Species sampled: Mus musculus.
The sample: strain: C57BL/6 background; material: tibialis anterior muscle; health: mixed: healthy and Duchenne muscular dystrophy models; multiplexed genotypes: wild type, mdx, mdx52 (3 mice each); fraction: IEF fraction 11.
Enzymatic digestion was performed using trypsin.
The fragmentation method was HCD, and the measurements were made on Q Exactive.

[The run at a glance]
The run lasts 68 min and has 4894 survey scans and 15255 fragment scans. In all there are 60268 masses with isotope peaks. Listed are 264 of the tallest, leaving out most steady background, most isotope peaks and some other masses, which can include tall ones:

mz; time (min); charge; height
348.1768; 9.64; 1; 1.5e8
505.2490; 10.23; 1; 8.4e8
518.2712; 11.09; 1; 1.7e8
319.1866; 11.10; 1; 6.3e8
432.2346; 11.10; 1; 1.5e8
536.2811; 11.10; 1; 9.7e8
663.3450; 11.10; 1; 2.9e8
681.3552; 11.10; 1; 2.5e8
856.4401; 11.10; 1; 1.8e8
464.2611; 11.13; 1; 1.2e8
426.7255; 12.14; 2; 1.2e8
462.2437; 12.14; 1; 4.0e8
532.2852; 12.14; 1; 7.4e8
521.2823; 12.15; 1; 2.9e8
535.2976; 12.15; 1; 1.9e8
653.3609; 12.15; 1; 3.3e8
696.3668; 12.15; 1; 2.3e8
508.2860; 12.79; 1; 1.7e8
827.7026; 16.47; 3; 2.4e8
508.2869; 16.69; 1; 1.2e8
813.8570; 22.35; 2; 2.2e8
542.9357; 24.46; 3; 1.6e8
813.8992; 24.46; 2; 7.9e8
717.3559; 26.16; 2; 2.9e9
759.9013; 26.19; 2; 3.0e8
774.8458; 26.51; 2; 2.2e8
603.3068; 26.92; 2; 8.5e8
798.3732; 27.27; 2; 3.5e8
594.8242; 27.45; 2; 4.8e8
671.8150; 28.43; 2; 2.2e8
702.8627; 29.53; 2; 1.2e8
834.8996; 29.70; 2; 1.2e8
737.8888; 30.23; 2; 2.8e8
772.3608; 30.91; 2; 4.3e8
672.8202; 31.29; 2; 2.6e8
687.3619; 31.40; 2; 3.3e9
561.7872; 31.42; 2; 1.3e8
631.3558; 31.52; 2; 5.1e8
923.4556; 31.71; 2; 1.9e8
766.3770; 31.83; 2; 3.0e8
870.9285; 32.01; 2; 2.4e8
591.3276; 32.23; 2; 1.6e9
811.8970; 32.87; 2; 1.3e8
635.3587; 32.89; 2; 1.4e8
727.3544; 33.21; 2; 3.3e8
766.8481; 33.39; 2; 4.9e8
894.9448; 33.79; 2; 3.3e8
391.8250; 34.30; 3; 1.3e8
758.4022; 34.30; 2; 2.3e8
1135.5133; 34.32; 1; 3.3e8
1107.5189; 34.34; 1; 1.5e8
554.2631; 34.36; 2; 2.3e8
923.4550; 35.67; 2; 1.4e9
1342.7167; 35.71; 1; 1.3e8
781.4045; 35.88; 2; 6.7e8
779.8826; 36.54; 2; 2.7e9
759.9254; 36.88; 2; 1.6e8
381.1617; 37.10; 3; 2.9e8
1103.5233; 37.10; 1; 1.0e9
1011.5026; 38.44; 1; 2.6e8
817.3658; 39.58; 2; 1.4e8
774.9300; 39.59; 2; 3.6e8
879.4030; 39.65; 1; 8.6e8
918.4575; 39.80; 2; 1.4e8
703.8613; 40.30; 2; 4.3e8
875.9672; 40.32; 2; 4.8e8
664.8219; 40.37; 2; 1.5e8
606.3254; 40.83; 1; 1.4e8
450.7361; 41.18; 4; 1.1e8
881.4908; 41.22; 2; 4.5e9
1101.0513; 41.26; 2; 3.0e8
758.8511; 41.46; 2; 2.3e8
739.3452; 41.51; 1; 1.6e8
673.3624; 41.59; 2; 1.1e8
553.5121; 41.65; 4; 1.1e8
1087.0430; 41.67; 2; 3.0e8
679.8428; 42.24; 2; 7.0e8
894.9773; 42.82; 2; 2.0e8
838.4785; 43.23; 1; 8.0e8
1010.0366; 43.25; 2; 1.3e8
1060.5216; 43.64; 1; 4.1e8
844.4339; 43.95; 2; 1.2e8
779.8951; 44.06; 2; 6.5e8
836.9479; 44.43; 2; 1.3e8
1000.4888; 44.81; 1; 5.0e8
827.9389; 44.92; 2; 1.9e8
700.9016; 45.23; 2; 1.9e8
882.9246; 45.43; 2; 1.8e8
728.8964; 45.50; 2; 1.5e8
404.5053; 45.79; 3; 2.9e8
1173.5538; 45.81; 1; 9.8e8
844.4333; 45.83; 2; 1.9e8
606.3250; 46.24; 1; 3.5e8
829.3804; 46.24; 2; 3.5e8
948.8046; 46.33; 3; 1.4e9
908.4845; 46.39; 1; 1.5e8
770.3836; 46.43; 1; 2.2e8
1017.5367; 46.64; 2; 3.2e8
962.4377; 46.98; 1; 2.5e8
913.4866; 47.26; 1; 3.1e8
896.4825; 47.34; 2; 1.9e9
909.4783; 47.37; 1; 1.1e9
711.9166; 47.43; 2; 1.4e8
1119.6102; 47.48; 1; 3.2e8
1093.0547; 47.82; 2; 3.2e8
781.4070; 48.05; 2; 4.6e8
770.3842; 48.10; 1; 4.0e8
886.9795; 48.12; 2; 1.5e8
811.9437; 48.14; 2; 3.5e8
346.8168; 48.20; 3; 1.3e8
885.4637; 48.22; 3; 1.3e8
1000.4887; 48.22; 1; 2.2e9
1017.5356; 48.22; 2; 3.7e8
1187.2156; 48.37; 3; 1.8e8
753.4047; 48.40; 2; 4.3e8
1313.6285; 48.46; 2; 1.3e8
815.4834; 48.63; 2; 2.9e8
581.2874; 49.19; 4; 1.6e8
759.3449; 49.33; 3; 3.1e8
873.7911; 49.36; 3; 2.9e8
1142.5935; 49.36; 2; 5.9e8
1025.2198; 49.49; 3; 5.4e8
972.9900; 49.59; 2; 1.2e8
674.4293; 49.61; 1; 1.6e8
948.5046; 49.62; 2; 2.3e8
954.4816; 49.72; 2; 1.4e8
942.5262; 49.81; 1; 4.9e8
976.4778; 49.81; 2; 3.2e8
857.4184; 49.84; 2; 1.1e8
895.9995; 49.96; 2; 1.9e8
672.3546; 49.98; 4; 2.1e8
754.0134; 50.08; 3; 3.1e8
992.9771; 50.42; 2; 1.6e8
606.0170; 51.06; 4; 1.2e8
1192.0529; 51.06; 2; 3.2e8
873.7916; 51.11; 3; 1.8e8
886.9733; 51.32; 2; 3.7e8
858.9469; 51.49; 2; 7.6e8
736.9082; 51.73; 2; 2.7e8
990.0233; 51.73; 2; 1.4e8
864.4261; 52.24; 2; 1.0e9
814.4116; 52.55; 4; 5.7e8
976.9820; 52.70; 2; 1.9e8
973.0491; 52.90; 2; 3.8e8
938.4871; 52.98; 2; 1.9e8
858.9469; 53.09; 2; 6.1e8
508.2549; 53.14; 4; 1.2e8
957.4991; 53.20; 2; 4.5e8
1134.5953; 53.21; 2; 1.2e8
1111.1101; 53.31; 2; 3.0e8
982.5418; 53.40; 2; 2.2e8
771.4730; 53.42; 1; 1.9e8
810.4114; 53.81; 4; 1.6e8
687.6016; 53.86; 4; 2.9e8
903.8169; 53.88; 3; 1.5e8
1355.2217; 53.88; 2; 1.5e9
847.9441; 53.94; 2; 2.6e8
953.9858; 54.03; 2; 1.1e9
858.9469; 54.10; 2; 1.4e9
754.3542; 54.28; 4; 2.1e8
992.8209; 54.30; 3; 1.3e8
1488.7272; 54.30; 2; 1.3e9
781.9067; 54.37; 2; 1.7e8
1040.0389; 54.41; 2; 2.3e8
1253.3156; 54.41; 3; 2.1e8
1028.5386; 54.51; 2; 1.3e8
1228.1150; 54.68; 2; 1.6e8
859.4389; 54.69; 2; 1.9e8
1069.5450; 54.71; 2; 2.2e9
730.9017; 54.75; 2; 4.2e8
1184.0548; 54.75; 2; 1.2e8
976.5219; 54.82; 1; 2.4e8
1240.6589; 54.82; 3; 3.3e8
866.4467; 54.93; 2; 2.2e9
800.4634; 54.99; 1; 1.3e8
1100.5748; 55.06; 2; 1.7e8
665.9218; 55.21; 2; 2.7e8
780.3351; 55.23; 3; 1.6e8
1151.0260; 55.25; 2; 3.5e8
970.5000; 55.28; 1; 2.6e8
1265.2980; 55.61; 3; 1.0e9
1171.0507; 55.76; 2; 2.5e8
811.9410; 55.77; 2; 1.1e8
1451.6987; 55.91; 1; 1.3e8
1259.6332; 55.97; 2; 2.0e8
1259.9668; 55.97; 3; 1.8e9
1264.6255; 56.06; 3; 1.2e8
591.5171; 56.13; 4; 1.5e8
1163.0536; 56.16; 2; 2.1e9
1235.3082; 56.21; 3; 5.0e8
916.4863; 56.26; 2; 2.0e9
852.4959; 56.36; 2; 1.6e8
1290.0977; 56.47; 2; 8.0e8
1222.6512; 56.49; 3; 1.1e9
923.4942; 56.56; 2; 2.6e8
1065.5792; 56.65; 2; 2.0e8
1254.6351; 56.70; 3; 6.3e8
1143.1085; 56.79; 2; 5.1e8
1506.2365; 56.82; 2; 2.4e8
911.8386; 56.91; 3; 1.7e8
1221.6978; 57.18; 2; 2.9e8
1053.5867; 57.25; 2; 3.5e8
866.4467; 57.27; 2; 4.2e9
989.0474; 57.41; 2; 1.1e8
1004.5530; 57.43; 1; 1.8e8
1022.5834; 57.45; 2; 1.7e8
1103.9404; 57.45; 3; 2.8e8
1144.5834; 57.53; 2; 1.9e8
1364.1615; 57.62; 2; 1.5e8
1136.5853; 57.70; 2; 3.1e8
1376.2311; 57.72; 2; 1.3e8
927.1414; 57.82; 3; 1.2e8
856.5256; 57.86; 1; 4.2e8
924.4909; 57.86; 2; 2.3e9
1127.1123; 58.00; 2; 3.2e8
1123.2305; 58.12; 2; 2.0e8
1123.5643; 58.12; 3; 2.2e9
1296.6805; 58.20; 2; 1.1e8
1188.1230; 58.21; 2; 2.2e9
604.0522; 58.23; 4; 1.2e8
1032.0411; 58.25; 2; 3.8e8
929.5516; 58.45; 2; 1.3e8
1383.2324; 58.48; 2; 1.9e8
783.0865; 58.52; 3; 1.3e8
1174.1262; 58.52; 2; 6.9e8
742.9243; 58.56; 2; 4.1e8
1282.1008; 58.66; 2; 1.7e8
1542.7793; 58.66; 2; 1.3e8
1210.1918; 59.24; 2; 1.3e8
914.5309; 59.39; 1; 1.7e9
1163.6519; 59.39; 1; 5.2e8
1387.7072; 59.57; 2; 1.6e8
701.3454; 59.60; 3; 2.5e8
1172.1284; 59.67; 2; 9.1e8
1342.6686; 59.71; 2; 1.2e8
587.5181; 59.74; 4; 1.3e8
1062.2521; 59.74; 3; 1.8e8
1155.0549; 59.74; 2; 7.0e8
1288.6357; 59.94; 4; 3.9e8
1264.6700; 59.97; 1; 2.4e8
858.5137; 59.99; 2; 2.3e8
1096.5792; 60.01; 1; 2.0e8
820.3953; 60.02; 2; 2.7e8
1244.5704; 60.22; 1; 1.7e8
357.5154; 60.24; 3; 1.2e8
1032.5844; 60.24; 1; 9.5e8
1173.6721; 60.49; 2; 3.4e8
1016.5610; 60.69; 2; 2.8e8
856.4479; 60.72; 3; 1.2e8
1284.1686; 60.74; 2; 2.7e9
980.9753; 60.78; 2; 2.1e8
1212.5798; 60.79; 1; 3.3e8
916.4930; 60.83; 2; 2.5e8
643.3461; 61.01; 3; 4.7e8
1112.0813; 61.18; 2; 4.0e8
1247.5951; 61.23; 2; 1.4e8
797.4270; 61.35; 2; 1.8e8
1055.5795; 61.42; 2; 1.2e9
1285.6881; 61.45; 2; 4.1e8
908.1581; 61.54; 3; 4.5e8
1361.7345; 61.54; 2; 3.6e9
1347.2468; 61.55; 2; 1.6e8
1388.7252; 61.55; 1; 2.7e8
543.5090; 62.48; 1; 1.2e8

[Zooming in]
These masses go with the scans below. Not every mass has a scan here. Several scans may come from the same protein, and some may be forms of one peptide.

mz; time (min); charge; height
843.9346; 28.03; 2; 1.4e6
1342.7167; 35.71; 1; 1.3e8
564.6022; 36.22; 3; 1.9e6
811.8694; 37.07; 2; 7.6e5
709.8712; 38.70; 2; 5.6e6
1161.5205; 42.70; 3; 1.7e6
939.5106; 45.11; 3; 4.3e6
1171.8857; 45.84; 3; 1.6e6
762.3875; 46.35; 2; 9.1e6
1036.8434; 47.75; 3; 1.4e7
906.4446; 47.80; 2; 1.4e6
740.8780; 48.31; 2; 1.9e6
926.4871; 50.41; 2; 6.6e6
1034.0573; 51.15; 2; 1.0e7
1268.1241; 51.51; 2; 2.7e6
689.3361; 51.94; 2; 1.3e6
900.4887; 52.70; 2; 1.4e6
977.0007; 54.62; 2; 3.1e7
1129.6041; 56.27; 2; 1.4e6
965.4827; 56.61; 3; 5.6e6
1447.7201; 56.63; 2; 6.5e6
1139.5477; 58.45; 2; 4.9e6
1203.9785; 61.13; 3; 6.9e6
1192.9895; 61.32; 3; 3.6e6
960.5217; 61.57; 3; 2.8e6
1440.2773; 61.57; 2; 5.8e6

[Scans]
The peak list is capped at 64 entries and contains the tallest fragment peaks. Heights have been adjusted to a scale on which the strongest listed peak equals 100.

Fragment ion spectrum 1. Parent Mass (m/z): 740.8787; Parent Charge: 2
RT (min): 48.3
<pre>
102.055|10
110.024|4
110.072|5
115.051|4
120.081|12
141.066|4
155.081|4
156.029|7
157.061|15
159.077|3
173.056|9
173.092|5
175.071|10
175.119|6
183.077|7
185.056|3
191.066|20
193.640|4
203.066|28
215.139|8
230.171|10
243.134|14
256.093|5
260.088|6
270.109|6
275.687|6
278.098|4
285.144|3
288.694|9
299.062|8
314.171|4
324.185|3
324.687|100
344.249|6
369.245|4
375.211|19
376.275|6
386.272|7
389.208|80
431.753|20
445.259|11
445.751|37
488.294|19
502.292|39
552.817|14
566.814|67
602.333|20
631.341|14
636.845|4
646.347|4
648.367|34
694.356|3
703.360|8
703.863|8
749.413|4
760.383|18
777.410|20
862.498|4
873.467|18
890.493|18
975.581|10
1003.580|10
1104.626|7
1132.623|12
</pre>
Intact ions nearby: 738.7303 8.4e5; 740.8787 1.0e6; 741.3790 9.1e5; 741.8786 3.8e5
Likeliest peptide: (+229.16)-RFDEILEASDG (almost certain)
Source protein: Pyruvate kinase PKM (Pkm, P52480)
Marked peaks:
mz,ion
102.055,immonium E
120.081,immonium F
141.066,int AS-H2O
159.077,int AS
173.056,y2-H2O
175.071,int SD-CO
185.056,int SD-H2O
191.066,y2
203.066,int SD
215.139,int EI-CO
230.171,cleaved tag
243.134,int EI
260.088,y3-H2O
278.098,y3
314.171,int LEA
386.272,b1
445.751,b5^2
502.292,b6^2
566.814,b7^2
602.333,b8^2
631.341,b3-NH3
636.845,b9-H2O^2
648.367,b3
694.356,b10-H2O^2
703.360,b10^2
703.863,b10^2 13C
749.413,a4
760.383,b4-NH3
777.410,b4
862.498,a5
873.467,b5-NH3
890.493,b5
975.581,a6
1003.580,b6
1104.626,a7
1132.623,b7

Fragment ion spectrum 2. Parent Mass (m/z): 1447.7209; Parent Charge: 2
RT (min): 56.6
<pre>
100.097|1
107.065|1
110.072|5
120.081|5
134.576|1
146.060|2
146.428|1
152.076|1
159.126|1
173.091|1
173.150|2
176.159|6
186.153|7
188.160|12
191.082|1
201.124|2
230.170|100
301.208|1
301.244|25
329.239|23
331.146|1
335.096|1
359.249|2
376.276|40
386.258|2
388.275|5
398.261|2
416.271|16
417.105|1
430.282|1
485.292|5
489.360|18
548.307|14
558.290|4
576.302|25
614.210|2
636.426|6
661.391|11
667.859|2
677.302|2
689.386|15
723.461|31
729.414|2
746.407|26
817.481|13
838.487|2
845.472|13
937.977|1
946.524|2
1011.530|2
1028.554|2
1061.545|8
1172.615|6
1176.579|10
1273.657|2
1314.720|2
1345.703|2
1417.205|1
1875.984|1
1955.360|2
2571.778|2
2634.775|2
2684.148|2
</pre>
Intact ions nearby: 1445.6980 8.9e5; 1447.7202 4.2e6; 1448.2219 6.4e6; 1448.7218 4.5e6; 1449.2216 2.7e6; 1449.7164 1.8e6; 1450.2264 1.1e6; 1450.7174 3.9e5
Likeliest peptide: (+229.16)-VSC(+57.02)LGVTDDGM(+15.99)AVATGSW(+3.99)DSFLK(+229.16) (highly likely)
Source protein: Guanine nucleotide-binding protein G(I)/G(S)/G(T) subunit beta-2 (Gnb2, P62880) (or a close relative)
Marked peaks:
mz,ion
120.081,immonium F
173.091,int AT
201.124,int VT
230.170,cleaved tag
301.244,a1
329.239,b1
331.146,int C(+57.02)LG
359.249,y1-NH3
376.276,y1
388.275,a2
398.261,b2-H2O
416.271,b2
489.360,y2
548.307,a3
558.290,b3-H2O
576.302,b3
636.426,y3
661.391,a4
689.386,b4
723.461,y4
746.407,b5
817.481,a6
838.487,y5
845.472,b6
946.524,b7
1011.530,y6-NH3
1028.554,y6
1061.545,b8
1172.615,y8
1176.579,b9
1273.657,y9

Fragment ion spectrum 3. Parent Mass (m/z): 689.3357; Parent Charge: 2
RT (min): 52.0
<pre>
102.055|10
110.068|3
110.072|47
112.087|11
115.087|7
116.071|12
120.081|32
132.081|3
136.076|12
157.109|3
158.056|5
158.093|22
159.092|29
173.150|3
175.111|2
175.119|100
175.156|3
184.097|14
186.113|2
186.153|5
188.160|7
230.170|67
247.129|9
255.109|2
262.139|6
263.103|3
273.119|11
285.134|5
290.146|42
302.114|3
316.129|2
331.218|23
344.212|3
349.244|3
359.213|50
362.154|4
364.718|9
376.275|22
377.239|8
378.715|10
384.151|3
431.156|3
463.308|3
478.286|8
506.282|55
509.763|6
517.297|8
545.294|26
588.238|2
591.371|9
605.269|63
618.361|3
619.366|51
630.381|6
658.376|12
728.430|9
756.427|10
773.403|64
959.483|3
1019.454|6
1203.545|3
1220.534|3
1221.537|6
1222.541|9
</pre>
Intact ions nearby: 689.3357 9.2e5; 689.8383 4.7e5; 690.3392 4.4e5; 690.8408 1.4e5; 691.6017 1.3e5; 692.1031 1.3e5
Likeliest peptide: (+229.16)-EWLDWEDR (almost certain)
Source protein: Ankyrin repeat and SOCS box protein 16 (Asb16, Q8VHS5)
Marked peaks:
mz,ion
102.055,immonium E
112.087,immonium R-NH3
157.109,y1-H2O
158.093,y1-NH3
159.092,immonium W
175.119,y1
230.170,cleaved tag
273.119,y2-NH3
290.146,y2
302.114,int DW
316.129,int WE
331.218,a1
359.213,b1
431.156,int DWE
517.297,a2
545.294,b2
588.238,y4-NH3
605.269,y4
630.381,a3
658.376,b3
773.403,b4
959.483,b5
1019.454,y7
1203.545,b7

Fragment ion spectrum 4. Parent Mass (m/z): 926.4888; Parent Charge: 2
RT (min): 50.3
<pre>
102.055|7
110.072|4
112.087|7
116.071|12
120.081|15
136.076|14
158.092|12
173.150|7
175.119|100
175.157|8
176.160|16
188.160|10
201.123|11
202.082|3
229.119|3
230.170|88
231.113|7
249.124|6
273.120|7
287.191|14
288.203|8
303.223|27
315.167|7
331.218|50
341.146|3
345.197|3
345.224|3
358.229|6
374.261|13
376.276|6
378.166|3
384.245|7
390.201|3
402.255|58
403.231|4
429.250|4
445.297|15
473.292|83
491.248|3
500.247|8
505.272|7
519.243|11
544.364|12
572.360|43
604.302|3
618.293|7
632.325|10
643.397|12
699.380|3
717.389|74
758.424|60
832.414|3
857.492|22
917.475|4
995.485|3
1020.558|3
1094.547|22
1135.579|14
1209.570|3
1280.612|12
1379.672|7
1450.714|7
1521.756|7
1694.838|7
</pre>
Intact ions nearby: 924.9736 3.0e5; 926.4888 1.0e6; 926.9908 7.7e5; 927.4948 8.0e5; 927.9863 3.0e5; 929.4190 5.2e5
Likeliest peptide: (+229.16)-TAAVADVYDISNIDR (almost certain)
Source protein: Creatine kinase S-type, mitochondrial (Ckmt2, Q6P8J7)
Marked peaks:
mz,ion
112.087,immonium R-NH3
136.076,immonium Y
158.092,y1-NH3
175.119,y1
201.123,int IS
202.082,int SN
229.119,int DI
230.170,cleaved tag
273.120,y2-NH3
303.223,a1
315.167,int ISN
331.218,b1
374.261,a2
378.166,int DVY
384.245,b2-H2O
402.255,b2
403.231,y3
445.297,a3
473.292,b3
491.248,int VYDI
500.247,y4-NH3
544.364,a4
572.360,b4
604.302,y5
643.397,b5
699.380,y6-H2O
717.389,y6
758.424,b6
832.414,y7
857.492,b7
917.475,precursor-H2O^2
995.485,y8
1020.558,b8
1094.547,y9
1135.579,b9
1209.570,y10
1280.612,y11
1379.672,y12
1450.714,y13
1521.756,y14

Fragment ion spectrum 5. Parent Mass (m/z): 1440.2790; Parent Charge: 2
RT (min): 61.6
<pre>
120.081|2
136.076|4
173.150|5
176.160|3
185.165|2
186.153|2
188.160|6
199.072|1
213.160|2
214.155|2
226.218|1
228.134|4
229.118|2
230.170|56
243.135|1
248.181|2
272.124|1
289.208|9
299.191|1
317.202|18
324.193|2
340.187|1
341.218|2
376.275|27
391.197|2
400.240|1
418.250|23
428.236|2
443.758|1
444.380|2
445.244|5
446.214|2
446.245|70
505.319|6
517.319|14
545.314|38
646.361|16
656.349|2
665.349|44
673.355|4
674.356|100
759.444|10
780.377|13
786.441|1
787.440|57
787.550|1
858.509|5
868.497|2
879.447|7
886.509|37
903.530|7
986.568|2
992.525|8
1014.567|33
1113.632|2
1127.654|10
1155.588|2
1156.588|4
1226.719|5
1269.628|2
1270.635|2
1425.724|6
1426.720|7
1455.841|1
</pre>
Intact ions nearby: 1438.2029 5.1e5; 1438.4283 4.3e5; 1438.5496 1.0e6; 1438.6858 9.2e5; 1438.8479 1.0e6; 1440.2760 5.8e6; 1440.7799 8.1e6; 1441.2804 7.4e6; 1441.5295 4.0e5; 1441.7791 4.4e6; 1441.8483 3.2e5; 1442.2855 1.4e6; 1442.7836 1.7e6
Likeliest peptide: (+229.16)-SEVELVQIVIDGVNYLVDC(+57.02)EK(+229.16) (almost certain)
Source protein: Creatine kinase S-type, mitochondrial (Ckmt2, Q6P8J7)
Marked peaks:
mz,ion
136.076,immonium Y
185.165,int LV-CO
213.160,int LV
228.134,int VQ
229.118,int EV
230.170,cleaved tag
243.135,int EL
272.124,int DGV
289.208,a1
317.202,b1
341.218,int LVQ
376.275,y1
391.197,int NYL
418.250,a2
428.236,b2-H2O
446.245,b2
505.319,y2
517.319,a3
545.314,b3
646.361,a4
656.349,b4-H2O
665.349,y3
674.356,b4
759.444,a5
780.377,y4
787.440,b5
858.509,a6
868.497,b6-H2O
879.447,y5
886.509,b6
986.568,a7
992.525,y6
1014.567,b7
1127.654,b8
1155.588,y7
1226.719,b9
1269.628,y8
1270.635,y8 13C
1425.724,y10
1426.720,y10 13C

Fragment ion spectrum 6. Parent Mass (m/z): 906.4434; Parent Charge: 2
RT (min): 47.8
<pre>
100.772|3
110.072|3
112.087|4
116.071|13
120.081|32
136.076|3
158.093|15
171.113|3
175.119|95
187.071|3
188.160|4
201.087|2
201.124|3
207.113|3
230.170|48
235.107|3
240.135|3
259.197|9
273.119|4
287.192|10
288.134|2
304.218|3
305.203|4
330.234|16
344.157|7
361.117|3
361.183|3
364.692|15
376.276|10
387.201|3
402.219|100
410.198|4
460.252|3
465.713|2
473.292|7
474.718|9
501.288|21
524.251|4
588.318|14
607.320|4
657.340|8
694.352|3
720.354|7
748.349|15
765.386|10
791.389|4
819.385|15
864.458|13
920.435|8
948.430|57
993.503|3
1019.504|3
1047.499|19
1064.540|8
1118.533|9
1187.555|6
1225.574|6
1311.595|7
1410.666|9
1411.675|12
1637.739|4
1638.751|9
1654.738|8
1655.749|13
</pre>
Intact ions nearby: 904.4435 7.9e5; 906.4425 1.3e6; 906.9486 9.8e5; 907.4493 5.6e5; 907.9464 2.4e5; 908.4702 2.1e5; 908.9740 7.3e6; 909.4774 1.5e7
Likeliest peptide: (+229.16)-GDVSC(+57.02)AEVASFVADR (almost certain)
Source protein: SAC3 domain-containing protein 1 (Sac3d1, A6H687)
Marked peaks:
mz,ion
112.087,immonium R-NH3
120.081,immonium F
158.093,y1-NH3
171.113,int VA
175.119,y1
187.071,int AD
201.087,int AE
207.113,int SF-CO
230.170,cleaved tag
235.107,int SF
259.197,a1
273.119,y2-NH3
287.192,b1
344.157,y3-NH3
361.117,int C(+57.02)AE
361.183,y3
402.219,b2
460.252,y4
473.292,a3
501.288,b3
588.318,b4
607.320,y5
694.352,y6
720.354,a5
748.349,b5
765.386,y7
791.389,a6
819.385,b6
864.458,y8
920.435,a7
948.430,b7
993.503,y9
1019.504,a8
1047.499,b8
1064.540,y10
1118.533,b9
1187.555,b10-H2O
1311.595,y12
1410.666,y13
1411.675,y13 13C

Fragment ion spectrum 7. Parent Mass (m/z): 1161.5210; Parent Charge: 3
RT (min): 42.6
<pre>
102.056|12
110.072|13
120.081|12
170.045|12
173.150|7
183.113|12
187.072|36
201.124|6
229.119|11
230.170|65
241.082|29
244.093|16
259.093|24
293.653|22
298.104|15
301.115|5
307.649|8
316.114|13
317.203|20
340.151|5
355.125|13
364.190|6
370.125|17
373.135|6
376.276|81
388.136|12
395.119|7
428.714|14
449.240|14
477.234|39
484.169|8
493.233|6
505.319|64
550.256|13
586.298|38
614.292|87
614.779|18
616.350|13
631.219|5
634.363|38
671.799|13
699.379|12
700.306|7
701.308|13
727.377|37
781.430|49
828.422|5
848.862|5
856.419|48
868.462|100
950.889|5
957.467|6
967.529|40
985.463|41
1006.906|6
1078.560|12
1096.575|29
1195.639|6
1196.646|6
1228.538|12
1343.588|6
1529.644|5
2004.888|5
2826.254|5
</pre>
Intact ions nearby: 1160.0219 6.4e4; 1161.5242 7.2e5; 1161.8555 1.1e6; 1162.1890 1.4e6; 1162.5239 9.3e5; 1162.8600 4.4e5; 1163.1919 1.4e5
Likeliest peptide: (+229.16)-SC(+57.02)HLEEGGENGEEGGEEEEVEVSFEEK(+229.16) (almost certain)
Source protein: Ryanodine receptor 1 (Ryr1, E9PZQ0)
Marked peaks:
mz,ion
102.056,immonium E
110.072,immonium H
120.081,immonium F
187.072,int EG
201.124,int EV-CO
229.119,int EV
230.170,cleaved tag
241.082,int EE-H2O
244.093,int EN
259.093,int EE
298.104,int EEG-H2O
301.115,int GEN
307.649,b3^2
316.114,int EEG
317.203,b1
364.190,b4^2
370.125,int EEE-H2O
373.135,int EEGG
376.276,y1
388.136,int EEE
428.714,b5^2
449.240,a2
477.234,b2
493.233,b6^2
505.319,y2
550.256,b8^2
586.298,a3
614.292,b3
614.779,b9^2
616.350,y3-H2O
634.363,y3
671.799,b10^2
699.379,a4
700.306,b11^2
727.377,b4
781.430,y4
828.422,a5
848.862,b14-H2O^2
856.419,b5
868.462,y5
950.889,b16^2
957.467,a6
967.529,y6
985.463,b6
1006.906,b17-NH3^2
1078.560,y7-H2O
1096.575,y7
1195.639,y8
1196.646,y8 13C
1228.538,b9

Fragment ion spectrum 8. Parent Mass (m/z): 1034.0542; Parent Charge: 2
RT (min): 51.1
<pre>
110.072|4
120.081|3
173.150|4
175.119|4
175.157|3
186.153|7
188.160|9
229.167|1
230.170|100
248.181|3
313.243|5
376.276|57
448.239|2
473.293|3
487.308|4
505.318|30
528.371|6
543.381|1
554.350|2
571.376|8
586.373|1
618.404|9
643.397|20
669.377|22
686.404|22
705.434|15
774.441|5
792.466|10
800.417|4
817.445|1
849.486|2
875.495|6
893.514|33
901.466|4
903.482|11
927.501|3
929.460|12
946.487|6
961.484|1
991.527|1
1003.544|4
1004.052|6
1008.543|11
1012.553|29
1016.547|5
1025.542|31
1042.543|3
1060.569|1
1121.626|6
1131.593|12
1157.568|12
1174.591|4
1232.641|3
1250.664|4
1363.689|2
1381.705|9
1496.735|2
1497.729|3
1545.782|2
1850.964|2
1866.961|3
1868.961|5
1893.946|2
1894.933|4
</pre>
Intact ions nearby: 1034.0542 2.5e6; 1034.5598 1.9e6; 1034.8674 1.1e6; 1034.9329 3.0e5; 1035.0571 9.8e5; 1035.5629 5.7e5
Likeliest peptide: (+229.16)-LK(+100.02)DMELDTSSIEK(+229.16) (highly likely)
Source protein: Ryanodine receptor 1 (Ryr1, E9PZQ0)
Marked peaks:
mz,ion
230.170,cleaved tag
376.276,y1
487.308,y2-H2O
505.318,y2
618.404,y3
705.434,y4
792.466,y5
800.417,b4-NH3
875.495,y6-H2O
893.514,y6
929.460,b5-NH3
946.487,b5
991.527,y7-NH3
1008.543,y7
1025.542,precursor-NH3^2
1042.543,b6-NH3
1121.626,y8
1157.568,b7-NH3
1174.591,b7
1250.664,y9
1363.689,y10-H2O
1381.705,y10
1496.735,y11

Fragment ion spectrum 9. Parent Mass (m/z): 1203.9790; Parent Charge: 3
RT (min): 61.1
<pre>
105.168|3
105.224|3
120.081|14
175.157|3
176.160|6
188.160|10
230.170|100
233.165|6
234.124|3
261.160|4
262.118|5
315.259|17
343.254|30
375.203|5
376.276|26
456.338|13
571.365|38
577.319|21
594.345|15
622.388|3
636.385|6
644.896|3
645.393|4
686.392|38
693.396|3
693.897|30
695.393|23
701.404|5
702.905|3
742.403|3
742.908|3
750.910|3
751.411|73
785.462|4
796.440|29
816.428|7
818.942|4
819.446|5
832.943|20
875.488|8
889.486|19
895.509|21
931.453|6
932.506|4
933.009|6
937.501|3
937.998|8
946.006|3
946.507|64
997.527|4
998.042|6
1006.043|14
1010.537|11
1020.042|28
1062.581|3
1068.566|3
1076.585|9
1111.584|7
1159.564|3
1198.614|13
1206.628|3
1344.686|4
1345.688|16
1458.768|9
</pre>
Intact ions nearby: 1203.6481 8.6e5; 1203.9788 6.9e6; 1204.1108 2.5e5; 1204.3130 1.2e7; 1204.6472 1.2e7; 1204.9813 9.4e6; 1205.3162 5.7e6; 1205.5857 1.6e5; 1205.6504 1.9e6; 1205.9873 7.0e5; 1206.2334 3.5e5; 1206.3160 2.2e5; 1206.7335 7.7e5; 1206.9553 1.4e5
Likeliest peptide: (+229.16)-ILDDVK(+229.16)EDDYLNFILFSTDVTTW(+31.99)K(+229.16) (highly likely)
Source protein: Inter-alpha-trypsin inhibitor heavy chain H3 (Itih3, Q61704)
Marked peaks:
mz,ion
120.081,immonium F
230.170,cleaved tag
233.165,int FI-CO
234.124,int NF-CO
261.160,int FI
262.118,int NF
315.259,a1
343.254,b1
375.203,int LNF
376.276,y1
456.338,b2
571.365,b3
577.319,y2-NH3
594.345,y2
636.385,b7^2
686.392,b4
693.897,b8^2
695.393,y3
701.404,int DVK(+229.16)E
742.403,b9-H2O^2
742.908,b9-H2O^2 13C
751.411,b9^2
785.462,b5
796.440,y4
832.943,b10^2
889.486,b11^2
895.509,y5
937.501,b12-H2O^2
937.998,b12-NH3^2
946.507,b12^2
1010.537,y6
1020.042,b13^2
1076.585,b14^2
1111.584,y7
1198.614,y8
1345.688,y9
1458.768,y10

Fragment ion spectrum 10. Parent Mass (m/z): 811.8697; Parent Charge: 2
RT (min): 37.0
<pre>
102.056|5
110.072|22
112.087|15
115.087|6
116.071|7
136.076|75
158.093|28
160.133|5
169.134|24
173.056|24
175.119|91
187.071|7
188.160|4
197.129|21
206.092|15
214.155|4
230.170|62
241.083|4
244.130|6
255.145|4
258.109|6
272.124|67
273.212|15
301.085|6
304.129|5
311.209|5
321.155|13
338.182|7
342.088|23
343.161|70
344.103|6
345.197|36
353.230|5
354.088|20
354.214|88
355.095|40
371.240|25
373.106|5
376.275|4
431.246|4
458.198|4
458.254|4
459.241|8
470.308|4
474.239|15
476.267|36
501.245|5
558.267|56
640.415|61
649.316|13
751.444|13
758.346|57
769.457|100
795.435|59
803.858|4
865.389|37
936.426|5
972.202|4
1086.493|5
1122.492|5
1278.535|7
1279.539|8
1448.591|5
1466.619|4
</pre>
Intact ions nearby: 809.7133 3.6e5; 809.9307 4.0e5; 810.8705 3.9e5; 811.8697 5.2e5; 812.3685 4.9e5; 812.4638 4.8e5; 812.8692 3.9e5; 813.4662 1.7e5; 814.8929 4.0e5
Likeliest peptide: (+229.16)-DNW(+3.99)TDAEGYYR (highly likely)
Source protein: Serine/threonine-protein kinase PRP4 homolog (Prp4k, Q61136)
Marked peaks:
mz,ion
102.056,immonium E
112.087,immonium R-NH3
136.076,immonium Y
158.093,y1-NH3
175.119,y1
230.170,cleaved tag
258.109,int AEG
321.155,y2-NH3
338.182,y2
345.197,b1
431.246,a2
459.241,b2
501.245,y3
558.267,y4
649.316,b3
758.346,y6
865.389,b5
936.426,b6
1122.492,b8
1278.535,y10
1279.539,y10 13C

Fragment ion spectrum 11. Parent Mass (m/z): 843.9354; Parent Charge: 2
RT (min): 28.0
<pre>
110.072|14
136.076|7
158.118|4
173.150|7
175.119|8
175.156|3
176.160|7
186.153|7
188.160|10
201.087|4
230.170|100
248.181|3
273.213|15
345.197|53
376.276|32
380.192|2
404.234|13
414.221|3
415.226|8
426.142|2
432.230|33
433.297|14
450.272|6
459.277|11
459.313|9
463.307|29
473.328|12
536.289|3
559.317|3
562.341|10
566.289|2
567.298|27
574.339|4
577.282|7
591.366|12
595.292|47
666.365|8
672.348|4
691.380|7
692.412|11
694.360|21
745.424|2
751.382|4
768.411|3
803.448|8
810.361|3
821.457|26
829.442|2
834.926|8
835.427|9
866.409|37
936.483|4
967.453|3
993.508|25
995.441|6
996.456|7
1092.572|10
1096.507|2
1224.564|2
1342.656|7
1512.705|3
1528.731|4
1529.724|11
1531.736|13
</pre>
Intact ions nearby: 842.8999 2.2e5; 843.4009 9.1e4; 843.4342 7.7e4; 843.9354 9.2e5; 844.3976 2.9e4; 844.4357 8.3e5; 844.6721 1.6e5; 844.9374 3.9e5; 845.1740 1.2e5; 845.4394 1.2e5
Likeliest peptide: (+229.16)-DSYVGDETQSK(+229.16) (more likely than not)
Marked peaks:
mz,ion
136.076,immonium Y
230.170,cleaved tag
345.197,b1
376.276,y1
404.234,a2
414.221,b2-H2O
432.230,b2
463.307,y2
567.298,a3
574.339,y3-NH3
577.282,b3-H2O
591.366,y3
595.292,b3
666.365,a4
692.412,y4
694.360,b4
751.382,b5
803.448,y5-H2O
821.457,y5
834.926,precursor-H2O^2
835.427,precursor-NH3^2
866.409,b6
936.483,y6
993.508,y7
1092.572,y8
1096.507,b8
1224.564,b9
1342.656,y10

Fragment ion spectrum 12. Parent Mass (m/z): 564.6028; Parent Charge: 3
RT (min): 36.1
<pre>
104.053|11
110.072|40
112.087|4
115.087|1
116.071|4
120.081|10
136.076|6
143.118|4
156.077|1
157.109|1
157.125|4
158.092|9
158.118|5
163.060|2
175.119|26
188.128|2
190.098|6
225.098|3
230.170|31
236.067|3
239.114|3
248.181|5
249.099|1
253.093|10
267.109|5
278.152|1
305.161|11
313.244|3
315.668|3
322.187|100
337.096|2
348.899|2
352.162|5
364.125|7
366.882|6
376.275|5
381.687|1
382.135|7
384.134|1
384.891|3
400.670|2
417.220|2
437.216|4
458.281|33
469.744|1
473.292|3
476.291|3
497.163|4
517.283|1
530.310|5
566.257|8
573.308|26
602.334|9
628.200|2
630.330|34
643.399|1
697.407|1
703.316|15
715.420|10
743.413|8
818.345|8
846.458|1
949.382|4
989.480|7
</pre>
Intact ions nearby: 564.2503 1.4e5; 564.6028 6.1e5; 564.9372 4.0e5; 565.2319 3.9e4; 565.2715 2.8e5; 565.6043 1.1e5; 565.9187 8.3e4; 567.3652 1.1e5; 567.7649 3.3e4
Likeliest peptide: (+229.16)-K(+100.02)N(+0.98)GLMDHEDFR (highly likely)
Source protein: Alpha-actinin-2 (Actn2, Q9JI91)
Marked peaks:
mz,ion
104.053,immonium M
110.072,immonium H
112.087,immonium R-NH3
120.081,immonium F
157.109,y1-H2O
158.092,y1-NH3
175.119,y1
225.098,int DH-CO
230.170,cleaved tag
239.114,int HE-CO
249.099,int HE-H2O
253.093,int DH
267.109,int HE
278.152,b2-H2O^2
305.161,y2-NH3
315.668,b3^2
322.187,y2
352.162,y5^2
364.125,int DHE-H2O
382.135,int DHE
384.134,int MDH
400.670,y6-H2O^2
437.216,y3
458.281,b1
497.163,int DHED
566.257,y4
573.308,b2
602.334,a3
630.330,b3
703.316,y5
715.420,a4
743.413,b4
818.345,y6
949.382,y7
989.480,b6

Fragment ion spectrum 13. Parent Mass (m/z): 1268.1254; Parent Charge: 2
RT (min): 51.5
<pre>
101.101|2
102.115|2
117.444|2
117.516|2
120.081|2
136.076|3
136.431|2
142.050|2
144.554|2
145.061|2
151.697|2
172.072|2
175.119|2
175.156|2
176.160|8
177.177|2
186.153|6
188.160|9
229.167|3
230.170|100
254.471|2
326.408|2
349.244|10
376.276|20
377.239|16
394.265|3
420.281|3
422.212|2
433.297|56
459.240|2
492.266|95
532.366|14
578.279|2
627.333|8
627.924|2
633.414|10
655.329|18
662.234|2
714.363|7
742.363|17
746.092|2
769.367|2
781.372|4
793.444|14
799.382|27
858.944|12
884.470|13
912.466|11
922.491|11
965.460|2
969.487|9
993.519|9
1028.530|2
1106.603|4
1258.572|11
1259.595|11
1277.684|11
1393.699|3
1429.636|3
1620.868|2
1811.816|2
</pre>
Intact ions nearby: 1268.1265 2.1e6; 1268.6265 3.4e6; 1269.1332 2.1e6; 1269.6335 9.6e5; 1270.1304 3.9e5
Likeliest peptide: (+229.16)-FDYSGIGSSDGNLAEC(+57.02)TVGK(+229.16) (almost certain)
Source protein: Palmitoyl-protein thioesterase ABHD10, mitochondrial (Abhd10, Q6PE15)
Marked peaks:
mz,ion
120.081,immonium F
136.076,immonium Y
145.061,int SG
172.072,int GN
230.170,cleaved tag
349.244,a1
376.276,y1
377.239,b1
433.297,y2
492.266,b2
532.366,y3
627.333,a3
633.414,y4
655.329,b3
714.363,a4
742.363,b4
781.372,b5-H2O
793.444,y5
799.382,b5
884.470,a6
912.466,b6
922.491,y6
969.487,b7
993.519,y7
1106.603,y8
1258.572,b10
1429.636,b12

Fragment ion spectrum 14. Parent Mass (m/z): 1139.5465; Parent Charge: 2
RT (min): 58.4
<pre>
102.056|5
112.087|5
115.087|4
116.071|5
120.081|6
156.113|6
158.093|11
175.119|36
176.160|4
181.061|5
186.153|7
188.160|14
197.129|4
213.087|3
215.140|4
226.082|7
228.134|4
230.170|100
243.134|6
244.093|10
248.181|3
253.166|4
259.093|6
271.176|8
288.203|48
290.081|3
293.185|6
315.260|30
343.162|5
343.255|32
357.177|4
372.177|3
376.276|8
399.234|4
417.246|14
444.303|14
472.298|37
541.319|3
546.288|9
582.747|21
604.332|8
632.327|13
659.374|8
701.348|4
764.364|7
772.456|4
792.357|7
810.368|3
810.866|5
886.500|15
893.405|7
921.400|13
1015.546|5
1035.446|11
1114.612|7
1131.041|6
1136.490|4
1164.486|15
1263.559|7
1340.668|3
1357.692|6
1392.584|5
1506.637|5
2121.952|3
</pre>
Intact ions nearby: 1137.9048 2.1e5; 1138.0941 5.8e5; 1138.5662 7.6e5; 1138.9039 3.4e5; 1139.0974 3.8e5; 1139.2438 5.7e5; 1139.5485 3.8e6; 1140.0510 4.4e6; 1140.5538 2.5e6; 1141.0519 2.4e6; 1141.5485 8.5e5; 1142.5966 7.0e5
Likeliest peptide: (+229.16)-LEC(+57.02)C(+57.02)ENEVENIIEEIR (almost certain)
Source protein: NEDD8 ultimate buster 1 (Nub1, P54729)
Marked peaks:
mz,ion
102.056,immonium E
112.087,immonium R-NH3
158.093,y1-NH3
175.119,y1
215.140,int IE-CO
226.082,int EN-H2O
228.134,int NI
230.170,cleaved tag
243.134,int IE
244.093,int EN
259.093,int EE
271.176,y2-NH3
288.203,y2
290.081,int EC(+57.02)
315.260,a1
343.162,int NEV
343.255,b1
357.177,int ENI
372.177,int IEE
399.234,y3-H2O
417.246,y3
444.303,a2
472.298,b2
546.288,y4
604.332,a3
632.327,b3
659.374,y5
764.364,a4
772.456,y6
792.357,b4
886.500,y7
893.405,a5
921.400,b5
1015.546,y8
1035.446,b6
1114.612,y9
1131.041,precursor-NH3^2
1136.490,a7
1164.486,b7
1263.559,b8
1340.668,y11-NH3
1357.692,y11
1392.584,b9
1506.637,b10

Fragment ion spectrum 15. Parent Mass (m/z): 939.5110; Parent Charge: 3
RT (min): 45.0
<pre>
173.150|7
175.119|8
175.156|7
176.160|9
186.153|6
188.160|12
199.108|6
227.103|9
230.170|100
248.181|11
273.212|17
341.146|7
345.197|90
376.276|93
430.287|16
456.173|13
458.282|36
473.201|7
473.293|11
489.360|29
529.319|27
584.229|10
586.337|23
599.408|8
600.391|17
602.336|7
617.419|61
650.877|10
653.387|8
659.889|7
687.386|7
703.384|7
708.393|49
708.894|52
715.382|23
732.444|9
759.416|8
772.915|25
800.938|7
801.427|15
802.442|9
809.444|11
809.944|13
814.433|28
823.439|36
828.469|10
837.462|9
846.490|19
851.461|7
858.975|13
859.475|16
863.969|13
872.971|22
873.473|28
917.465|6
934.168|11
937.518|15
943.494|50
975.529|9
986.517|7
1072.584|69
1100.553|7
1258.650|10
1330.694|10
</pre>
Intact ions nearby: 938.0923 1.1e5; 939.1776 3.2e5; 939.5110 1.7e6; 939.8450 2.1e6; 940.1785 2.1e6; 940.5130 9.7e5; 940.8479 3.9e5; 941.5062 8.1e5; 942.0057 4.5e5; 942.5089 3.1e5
Likeliest peptide: (+229.16)-DLAGELDK(+229.16)DETVPENDQIK(+229.16) (almost certain)
Source protein: A-kinase anchor protein 1, mitochondrial (Akap1, O08715)
Marked peaks:
mz,ion
199.108,int PE-CO
227.103,int PE
230.170,cleaved tag
341.146,int PEN
345.197,b1
376.276,y1
430.287,a2
456.173,int PEND
458.282,b2
473.293,int DK(+229.16)
489.360,y2
529.319,b3
584.229,int PENDQ
586.337,b4
599.408,y3-H2O
600.391,y3-NH3
602.336,int K(+229.16)DE
617.419,y3
650.877,b8^2
687.386,a5
703.384,int K(+229.16)DET
708.393,b9^2
708.894,b9^2 13C
715.382,b5
732.444,y4
772.915,b10^2
814.433,b11-H2O^2
823.439,b11^2
828.469,b6
846.490,y5
863.969,b12-H2O^2
872.971,b12^2
873.473,b12^2 13C
937.518,y12^2
943.494,b7
975.529,y6
986.517,y13-NH3^2
1072.584,y7
1100.553,b16^2

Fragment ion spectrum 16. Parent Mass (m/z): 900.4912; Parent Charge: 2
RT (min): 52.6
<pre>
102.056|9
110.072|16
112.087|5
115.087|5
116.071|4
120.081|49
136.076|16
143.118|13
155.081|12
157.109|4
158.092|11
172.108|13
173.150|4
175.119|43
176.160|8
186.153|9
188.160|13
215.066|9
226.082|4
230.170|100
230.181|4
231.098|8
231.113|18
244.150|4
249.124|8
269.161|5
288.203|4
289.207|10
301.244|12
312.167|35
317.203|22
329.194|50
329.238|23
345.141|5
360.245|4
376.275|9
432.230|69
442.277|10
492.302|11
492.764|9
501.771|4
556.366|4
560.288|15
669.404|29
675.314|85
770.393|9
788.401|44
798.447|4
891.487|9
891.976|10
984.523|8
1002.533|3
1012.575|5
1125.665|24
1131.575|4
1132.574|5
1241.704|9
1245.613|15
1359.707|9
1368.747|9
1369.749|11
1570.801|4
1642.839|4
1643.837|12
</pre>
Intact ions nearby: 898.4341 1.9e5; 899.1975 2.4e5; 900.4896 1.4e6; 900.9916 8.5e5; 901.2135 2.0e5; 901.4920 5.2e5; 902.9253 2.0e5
Likeliest peptide: (+229.16)-SN(+0.98)QDLITENLLPGR (almost certain)
Source protein: Ryanodine receptor 1 (Ryr1, E9PZQ0)
Marked peaks:
mz,ion
102.056,immonium E
112.087,immonium R-NH3
155.081,int PG
157.109,y1-H2O
158.092,y1-NH3
175.119,y1
230.170,cleaved tag
231.098,int TE
289.207,a1
312.167,y3-NH3
317.203,b1
329.194,y3
345.141,int TEN
432.230,b2
442.277,y4
560.288,b3
669.404,y6
675.314,b4
770.393,b5-H2O
788.401,b5
798.447,y7
891.487,precursor-H2O^2
891.976,precursor-NH3^2
984.523,b7-H2O
1002.533,b7
1012.575,y9
1125.665,y10
1131.575,b8
1132.574,b8 13C
1245.613,b9
1368.747,y12
1369.749,y12 13C

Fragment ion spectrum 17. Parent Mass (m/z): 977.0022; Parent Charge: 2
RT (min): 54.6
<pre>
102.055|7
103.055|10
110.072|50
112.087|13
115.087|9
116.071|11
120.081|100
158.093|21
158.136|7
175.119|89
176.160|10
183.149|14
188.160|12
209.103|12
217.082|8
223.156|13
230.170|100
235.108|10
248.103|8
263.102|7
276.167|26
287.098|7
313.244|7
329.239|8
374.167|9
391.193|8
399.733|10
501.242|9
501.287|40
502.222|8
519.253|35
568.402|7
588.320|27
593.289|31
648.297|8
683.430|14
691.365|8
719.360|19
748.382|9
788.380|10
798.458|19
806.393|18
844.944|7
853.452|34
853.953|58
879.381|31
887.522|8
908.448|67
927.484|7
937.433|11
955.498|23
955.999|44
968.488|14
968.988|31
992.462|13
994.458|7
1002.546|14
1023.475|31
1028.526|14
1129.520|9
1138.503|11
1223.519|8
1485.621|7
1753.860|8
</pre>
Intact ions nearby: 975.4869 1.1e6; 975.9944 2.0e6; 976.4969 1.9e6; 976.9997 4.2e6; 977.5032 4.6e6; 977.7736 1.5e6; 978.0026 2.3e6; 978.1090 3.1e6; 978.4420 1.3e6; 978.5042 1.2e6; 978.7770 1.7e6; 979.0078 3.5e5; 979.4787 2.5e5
Likeliest peptide: (+229.16)-FPIK(+100.02)DDFLEQSER (highly likely)
Source protein: Alpha-2-antiplasmin (Serpinf2, Q61247)
Marked peaks:
mz,ion
102.055,immonium E
112.087,immonium R-NH3
120.081,immonium F
158.093,y1-NH3
175.119,y1
230.170,cleaved tag
374.167,y3-NH3
391.193,y3
501.242,y4-H2O
502.222,y4-NH3
519.253,y4
648.297,y5
798.458,b4-NH3
908.448,y7
968.488,precursor-NH3^2
968.988,precursor-NH3^2 13C
1023.475,y8
1138.503,y9

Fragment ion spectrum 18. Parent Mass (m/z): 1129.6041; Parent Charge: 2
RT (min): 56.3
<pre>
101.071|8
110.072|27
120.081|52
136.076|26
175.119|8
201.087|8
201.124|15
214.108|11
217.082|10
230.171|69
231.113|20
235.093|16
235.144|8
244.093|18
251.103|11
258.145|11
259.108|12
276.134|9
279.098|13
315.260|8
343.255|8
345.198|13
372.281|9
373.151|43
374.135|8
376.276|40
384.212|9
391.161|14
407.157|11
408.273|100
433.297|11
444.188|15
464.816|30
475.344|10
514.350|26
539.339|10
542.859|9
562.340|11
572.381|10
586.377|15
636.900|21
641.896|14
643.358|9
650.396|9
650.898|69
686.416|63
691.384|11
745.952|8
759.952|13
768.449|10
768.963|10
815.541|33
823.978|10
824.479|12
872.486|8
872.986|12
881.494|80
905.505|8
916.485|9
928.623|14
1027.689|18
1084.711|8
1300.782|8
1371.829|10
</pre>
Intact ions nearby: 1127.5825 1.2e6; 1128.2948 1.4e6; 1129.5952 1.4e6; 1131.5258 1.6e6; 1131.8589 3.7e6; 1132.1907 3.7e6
Likeliest peptide: (+229.16)-LK(+229.16)DIVGSEAFQDYVTD (almost certain)
Source protein: Ryanodine receptor 1 (Ryr1, E9PZQ0)
Marked peaks:
mz,ion
101.071,immonium Q
120.081,immonium F
136.076,immonium Y
217.082,y2-H2O
230.171,cleaved tag
235.093,y2
315.260,a1
343.255,b1
391.161,int FQD
407.157,int QDY
586.377,int K(+229.16)DI
641.896,b8-H2O^2
650.898,b8^2
686.416,b9^2
759.952,b10^2
815.541,b3
823.978,b11^2
824.479,b11^2 13C
872.486,b12-H2O^2
872.986,b12-NH3^2
881.494,b12^2
928.623,b4
1027.689,b5
1084.711,b6
1300.782,b8
1371.829,b9

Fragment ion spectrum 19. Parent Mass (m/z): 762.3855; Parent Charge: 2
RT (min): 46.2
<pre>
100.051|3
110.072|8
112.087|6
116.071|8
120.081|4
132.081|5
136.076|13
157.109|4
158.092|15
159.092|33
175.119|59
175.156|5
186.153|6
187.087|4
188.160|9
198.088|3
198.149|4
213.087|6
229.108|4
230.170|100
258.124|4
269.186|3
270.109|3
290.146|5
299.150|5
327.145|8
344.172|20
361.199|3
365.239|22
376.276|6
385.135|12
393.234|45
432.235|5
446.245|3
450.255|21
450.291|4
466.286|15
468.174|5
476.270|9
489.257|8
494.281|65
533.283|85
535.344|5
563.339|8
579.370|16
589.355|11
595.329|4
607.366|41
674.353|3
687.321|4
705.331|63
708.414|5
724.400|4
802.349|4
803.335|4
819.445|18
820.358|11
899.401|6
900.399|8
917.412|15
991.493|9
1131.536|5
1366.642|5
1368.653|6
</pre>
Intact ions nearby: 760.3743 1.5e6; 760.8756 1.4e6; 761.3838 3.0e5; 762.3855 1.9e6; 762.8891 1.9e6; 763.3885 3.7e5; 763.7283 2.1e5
Likeliest peptide: (+229.16)-YTLPN(+0.98)GDTAWR (almost certain)
Source protein: von Willebrand factor A domain-containing protein 8 (Vwa8, Q8CC88)
Marked peaks:
mz,ion
112.087,immonium R-NH3
136.076,immonium Y
157.109,y1-H2O
158.092,y1-NH3
159.092,immonium W
175.119,y1
213.087,int PN(+0.98)
230.170,cleaved tag
258.124,int AW
270.109,int PN(+0.98)G
344.172,y2-NH3
361.199,y2
365.239,a1
385.135,int PN(+0.98)GD
393.234,b1
432.235,y3
466.286,a2
476.270,b2-H2O
494.281,b2
533.283,y4
579.370,a3
589.355,b3-H2O
607.366,b3
687.321,y6-H2O
705.331,y6
802.349,y7-H2O
803.335,y7-NH3
819.445,b5
820.358,y7
899.401,y8-H2O
917.412,y8
991.493,b7
1131.536,y10

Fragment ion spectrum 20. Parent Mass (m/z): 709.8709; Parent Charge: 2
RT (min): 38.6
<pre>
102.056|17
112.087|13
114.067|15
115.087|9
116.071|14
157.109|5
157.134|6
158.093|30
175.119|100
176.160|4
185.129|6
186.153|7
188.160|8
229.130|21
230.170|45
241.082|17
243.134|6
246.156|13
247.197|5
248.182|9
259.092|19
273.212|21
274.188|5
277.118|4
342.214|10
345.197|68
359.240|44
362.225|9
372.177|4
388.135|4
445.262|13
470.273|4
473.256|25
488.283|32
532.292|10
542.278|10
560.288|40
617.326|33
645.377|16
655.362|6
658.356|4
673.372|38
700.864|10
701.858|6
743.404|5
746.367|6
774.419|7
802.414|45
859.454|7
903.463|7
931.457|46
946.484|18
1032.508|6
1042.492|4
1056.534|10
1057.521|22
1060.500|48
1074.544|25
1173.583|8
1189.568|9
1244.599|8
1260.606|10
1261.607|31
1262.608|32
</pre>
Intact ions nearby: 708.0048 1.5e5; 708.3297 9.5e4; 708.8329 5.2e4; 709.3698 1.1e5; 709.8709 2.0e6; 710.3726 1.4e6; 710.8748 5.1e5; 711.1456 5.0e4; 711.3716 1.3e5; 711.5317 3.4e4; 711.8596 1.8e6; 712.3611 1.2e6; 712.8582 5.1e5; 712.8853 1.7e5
Likeliest peptide: (+229.16)-DQSLQ(+0.98)EELAR (almost certain)
Source protein: Alpha-actinin-2 (Actn2, Q9JI91)
Marked peaks:
mz,ion
102.056,immonium E
112.087,immonium R-NH3
157.109,y1-H2O
157.134,int LA-CO
158.093,y1-NH3
175.119,y1
185.129,int LA
229.130,y2-NH3
230.170,cleaved tag
241.082,int Q(+0.98)E-H2O
243.134,int LQ(+0.98)
246.156,y2
259.092,int Q(+0.98)E
342.214,y3-NH3
345.197,b1
359.240,y3
372.177,int LQ(+0.98)E
388.135,int Q(+0.98)EE
445.262,a2
470.273,y4-H2O
473.256,b2
488.283,y4
532.292,a3
542.278,b3-H2O
560.288,b3
617.326,y5
645.377,a4
655.362,b4-H2O
673.372,b4
700.864,precursor-H2O^2
746.367,y6
774.419,a5
802.414,b5
859.454,y7
903.463,a6
931.457,b6
946.484,y8
1032.508,a7
1042.492,b7-H2O
1056.534,y9-H2O
1057.521,y9-NH3
1060.500,b7
1074.544,y9
1173.583,b8

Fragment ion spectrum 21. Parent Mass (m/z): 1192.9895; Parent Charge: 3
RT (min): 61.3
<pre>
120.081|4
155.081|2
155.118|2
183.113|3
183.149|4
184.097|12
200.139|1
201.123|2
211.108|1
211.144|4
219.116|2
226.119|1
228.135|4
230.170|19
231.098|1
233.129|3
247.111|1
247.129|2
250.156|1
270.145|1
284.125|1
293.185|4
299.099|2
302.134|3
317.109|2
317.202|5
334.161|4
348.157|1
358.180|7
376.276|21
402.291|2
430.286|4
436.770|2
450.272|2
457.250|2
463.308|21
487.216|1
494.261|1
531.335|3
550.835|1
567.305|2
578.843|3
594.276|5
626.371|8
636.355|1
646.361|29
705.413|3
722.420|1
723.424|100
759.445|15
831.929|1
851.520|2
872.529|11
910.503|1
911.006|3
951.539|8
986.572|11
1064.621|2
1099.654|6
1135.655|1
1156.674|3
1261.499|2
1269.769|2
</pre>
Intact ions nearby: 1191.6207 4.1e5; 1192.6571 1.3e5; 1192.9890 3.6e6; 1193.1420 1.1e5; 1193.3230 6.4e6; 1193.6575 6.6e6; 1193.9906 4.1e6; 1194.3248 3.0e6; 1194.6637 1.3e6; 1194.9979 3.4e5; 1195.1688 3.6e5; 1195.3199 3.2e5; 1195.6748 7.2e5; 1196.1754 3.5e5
Likeliest peptide: (+229.16)-SITDIINIGIGGSDLGPLM(+15.99)VTEALK(+100.02)PYSK(+229.16) (more likely than not); or (+229.16)-SITDIINIGIGGSDLGP(+15.99)LMVTEALK(+100.02)PYSK(+229.16) (less likely)
The site of the modification is ambiguous.
Source protein: Glucose-6-phosphate isomerase (Gpi, P06745)
Marked peaks under the best match:
mz,ion
155.081,int GP
183.113,int VT-H2O
183.149,int PL-CO
200.139,int IN-CO
201.123,int VT
211.144,int PL
219.116,int M(+15.99)V-CO
228.135,int IN
230.170,cleaved tag
231.098,int TE
247.111,int M(+15.99)V
284.125,int TEA-H2O
302.134,int TEA
317.109,int GGSD
317.202,b1
348.157,int M(+15.99)VT
358.180,int PLM(+15.99)
376.276,y1
402.291,a2
430.286,b2
457.250,int PLM(+15.99)V
463.308,y2
531.335,b3
626.371,y3
646.361,b4
705.413,y4-H2O
723.424,y4
759.445,b5
872.529,b6
951.539,y5
986.572,b7
1064.621,y6
1099.654,b8
1135.655,y7
1156.674,b9
1269.769,b10

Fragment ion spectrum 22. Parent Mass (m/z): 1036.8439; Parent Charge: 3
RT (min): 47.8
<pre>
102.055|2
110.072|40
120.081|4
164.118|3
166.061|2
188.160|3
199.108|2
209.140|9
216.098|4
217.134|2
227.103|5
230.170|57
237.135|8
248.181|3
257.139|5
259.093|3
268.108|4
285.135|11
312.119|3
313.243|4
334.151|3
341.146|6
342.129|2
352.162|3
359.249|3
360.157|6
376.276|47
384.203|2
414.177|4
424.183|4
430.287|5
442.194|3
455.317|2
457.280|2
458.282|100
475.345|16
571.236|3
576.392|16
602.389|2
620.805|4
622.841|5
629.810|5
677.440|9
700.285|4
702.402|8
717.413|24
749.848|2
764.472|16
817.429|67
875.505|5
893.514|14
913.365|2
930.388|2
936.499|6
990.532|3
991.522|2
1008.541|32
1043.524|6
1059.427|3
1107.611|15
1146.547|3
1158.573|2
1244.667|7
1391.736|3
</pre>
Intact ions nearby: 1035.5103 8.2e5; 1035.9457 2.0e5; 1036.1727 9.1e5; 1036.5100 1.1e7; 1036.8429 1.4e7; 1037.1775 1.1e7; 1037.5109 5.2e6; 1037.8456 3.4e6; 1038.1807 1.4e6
Likeliest peptide: (+229.16)-K(+100.02)PFDPENTEEAEFHVDESTTVK(+229.16) at M+1 (highly likely)
Source protein: Alpha-1-antitrypsin 1-1 (Serpina1a, P07758) (or a close relative)
Marked peaks:
mz,ion
102.055,immonium E
110.072,immonium H
120.081,immonium F
199.108,int PE-CO
209.140,int HV-CO
216.098,int NT
227.103,int PE
230.170,cleaved tag
237.135,int HV
257.139,int FH-CO
259.093,int EE
285.135,int FH
341.146,int PEN
342.129,int DPE
352.162,int HVD
359.249,y1-NH3
360.157,int PFD
376.276,y1
384.203,int FHV
414.177,int EFH
430.287,a1
442.194,int PENT
458.282,b1
475.345,y2
571.236,int PENTE
576.392,y3
620.805,b8-H2O^2
622.841,y9^2
629.810,b8^2
677.440,y4
702.402,b3
749.848,b10-H2O^2
764.472,y5
817.429,b4
875.505,y6-H2O
893.514,y6
990.532,y7-H2O
991.522,y7-NH3
1008.541,y7
1043.524,b6
1107.611,y8
1244.667,y9
1391.736,y10

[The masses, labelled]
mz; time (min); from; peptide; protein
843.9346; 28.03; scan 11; (+229.16)-DSYVGDETQSK(+229.16) (uncertain); -
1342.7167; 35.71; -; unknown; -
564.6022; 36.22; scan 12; (+229.16)-K(+100.02)N(+0.98)GLMDHEDFR; Actn2
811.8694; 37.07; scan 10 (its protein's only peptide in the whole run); (+229.16)-DNW(+3.99)TDAEGYYR; Prp4k (rests on one peptide)
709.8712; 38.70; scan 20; (+229.16)-DQSLQ(+0.98)EELAR; Actn2
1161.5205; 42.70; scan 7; (+229.16)-SC(+57.02)HLEEGGENGEEGGEEEEVEVSFEEK(+229.16); Ryr1
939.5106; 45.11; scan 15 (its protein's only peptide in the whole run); (+229.16)-DLAGELDK(+229.16)DETVPENDQIK(+229.16); Akap1 (rests on one peptide)
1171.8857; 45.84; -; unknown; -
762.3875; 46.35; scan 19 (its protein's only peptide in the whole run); (+229.16)-YTLPN(+0.98)GDTAWR; Vwa8 (rests on one peptide)
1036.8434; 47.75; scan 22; (+229.16)-K(+100.02)PFDPENTEEAEFHVDESTTVK(+229.16) at M+1; Serpina1a (or a close relative)
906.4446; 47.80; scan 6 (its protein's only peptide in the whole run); (+229.16)-GDVSC(+57.02)AEVASFVADR; Sac3d1 (rests on one peptide)
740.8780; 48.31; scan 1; (+229.16)-RFDEILEASDG; Pkm
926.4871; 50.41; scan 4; (+229.16)-TAAVADVYDISNIDR; Ckmt2
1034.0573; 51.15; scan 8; (+229.16)-LK(+100.02)DMELDTSSIEK(+229.16); Ryr1
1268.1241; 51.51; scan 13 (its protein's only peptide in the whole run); (+229.16)-FDYSGIGSSDGNLAEC(+57.02)TVGK(+229.16); Abhd10 (rests on one peptide)
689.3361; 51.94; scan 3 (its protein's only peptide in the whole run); (+229.16)-EWLDWEDR; Asb16 (rests on one peptide)
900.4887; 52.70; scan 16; (+229.16)-SN(+0.98)QDLITENLLPGR; Ryr1
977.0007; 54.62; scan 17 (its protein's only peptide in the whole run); (+229.16)-FPIK(+100.02)DDFLEQSER; Serpinf2 (rests on one peptide)
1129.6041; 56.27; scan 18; (+229.16)-LK(+229.16)DIVGSEAFQDYVTD; Ryr1
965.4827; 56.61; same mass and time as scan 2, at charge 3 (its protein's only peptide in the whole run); (+229.16)-VSC(+57.02)LGVTDDGM(+15.99)AVATGSW(+3.99)DSFLK(+229.16); Gnb2 (or a close relative) (rests on one peptide)
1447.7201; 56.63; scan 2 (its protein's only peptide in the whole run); (+229.16)-VSC(+57.02)LGVTDDGM(+15.99)AVATGSW(+3.99)DSFLK(+229.16); Gnb2 (or a close relative) (rests on one peptide)
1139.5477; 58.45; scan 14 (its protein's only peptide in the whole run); (+229.16)-LEC(+57.02)C(+57.02)ENEVENIIEEIR; Nub1 (rests on one peptide)
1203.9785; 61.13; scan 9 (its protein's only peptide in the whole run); (+229.16)-ILDDVK(+229.16)EDDYLNFILFSTDVTTW(+31.99)K(+229.16); Itih3 (rests on one peptide)
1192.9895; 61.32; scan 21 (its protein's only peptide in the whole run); (+229.16)-SITDIINIGIGGSDLGPLM(+15.99)VTEALK(+100.02)PYSK(+229.16) (site uncertain); Gpi (rests on one peptide)
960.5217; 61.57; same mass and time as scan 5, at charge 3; (+229.16)-SEVELVQIVIDGVNYLVDC(+57.02)EK(+229.16); Ckmt2
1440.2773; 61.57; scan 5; (+229.16)-SEVELVQIVIDGVNYLVDC(+57.02)EK(+229.16); Ckmt2

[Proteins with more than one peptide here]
- Scans 4 and 5: 2 peptides of Creatine kinase S-type, mitochondrial (Ckmt2, Q6P8J7). These scans cover residues 361-375 and 379-399 of its 419 residues.
- Scans 7, 8, 16 and 18: 4 peptides of Ryanodine receptor 1 (Ryr1, E9PZQ0). These scans cover residues 617-630, 2942-2954, 3733-3759 and 4071-4086 of its 5035 residues.
- Scans 12 and 20: 2 peptides of Alpha-actinin-2 (Actn2, Q9JI91). These scans cover residues 622-631 and 769-779 of its 894 residues.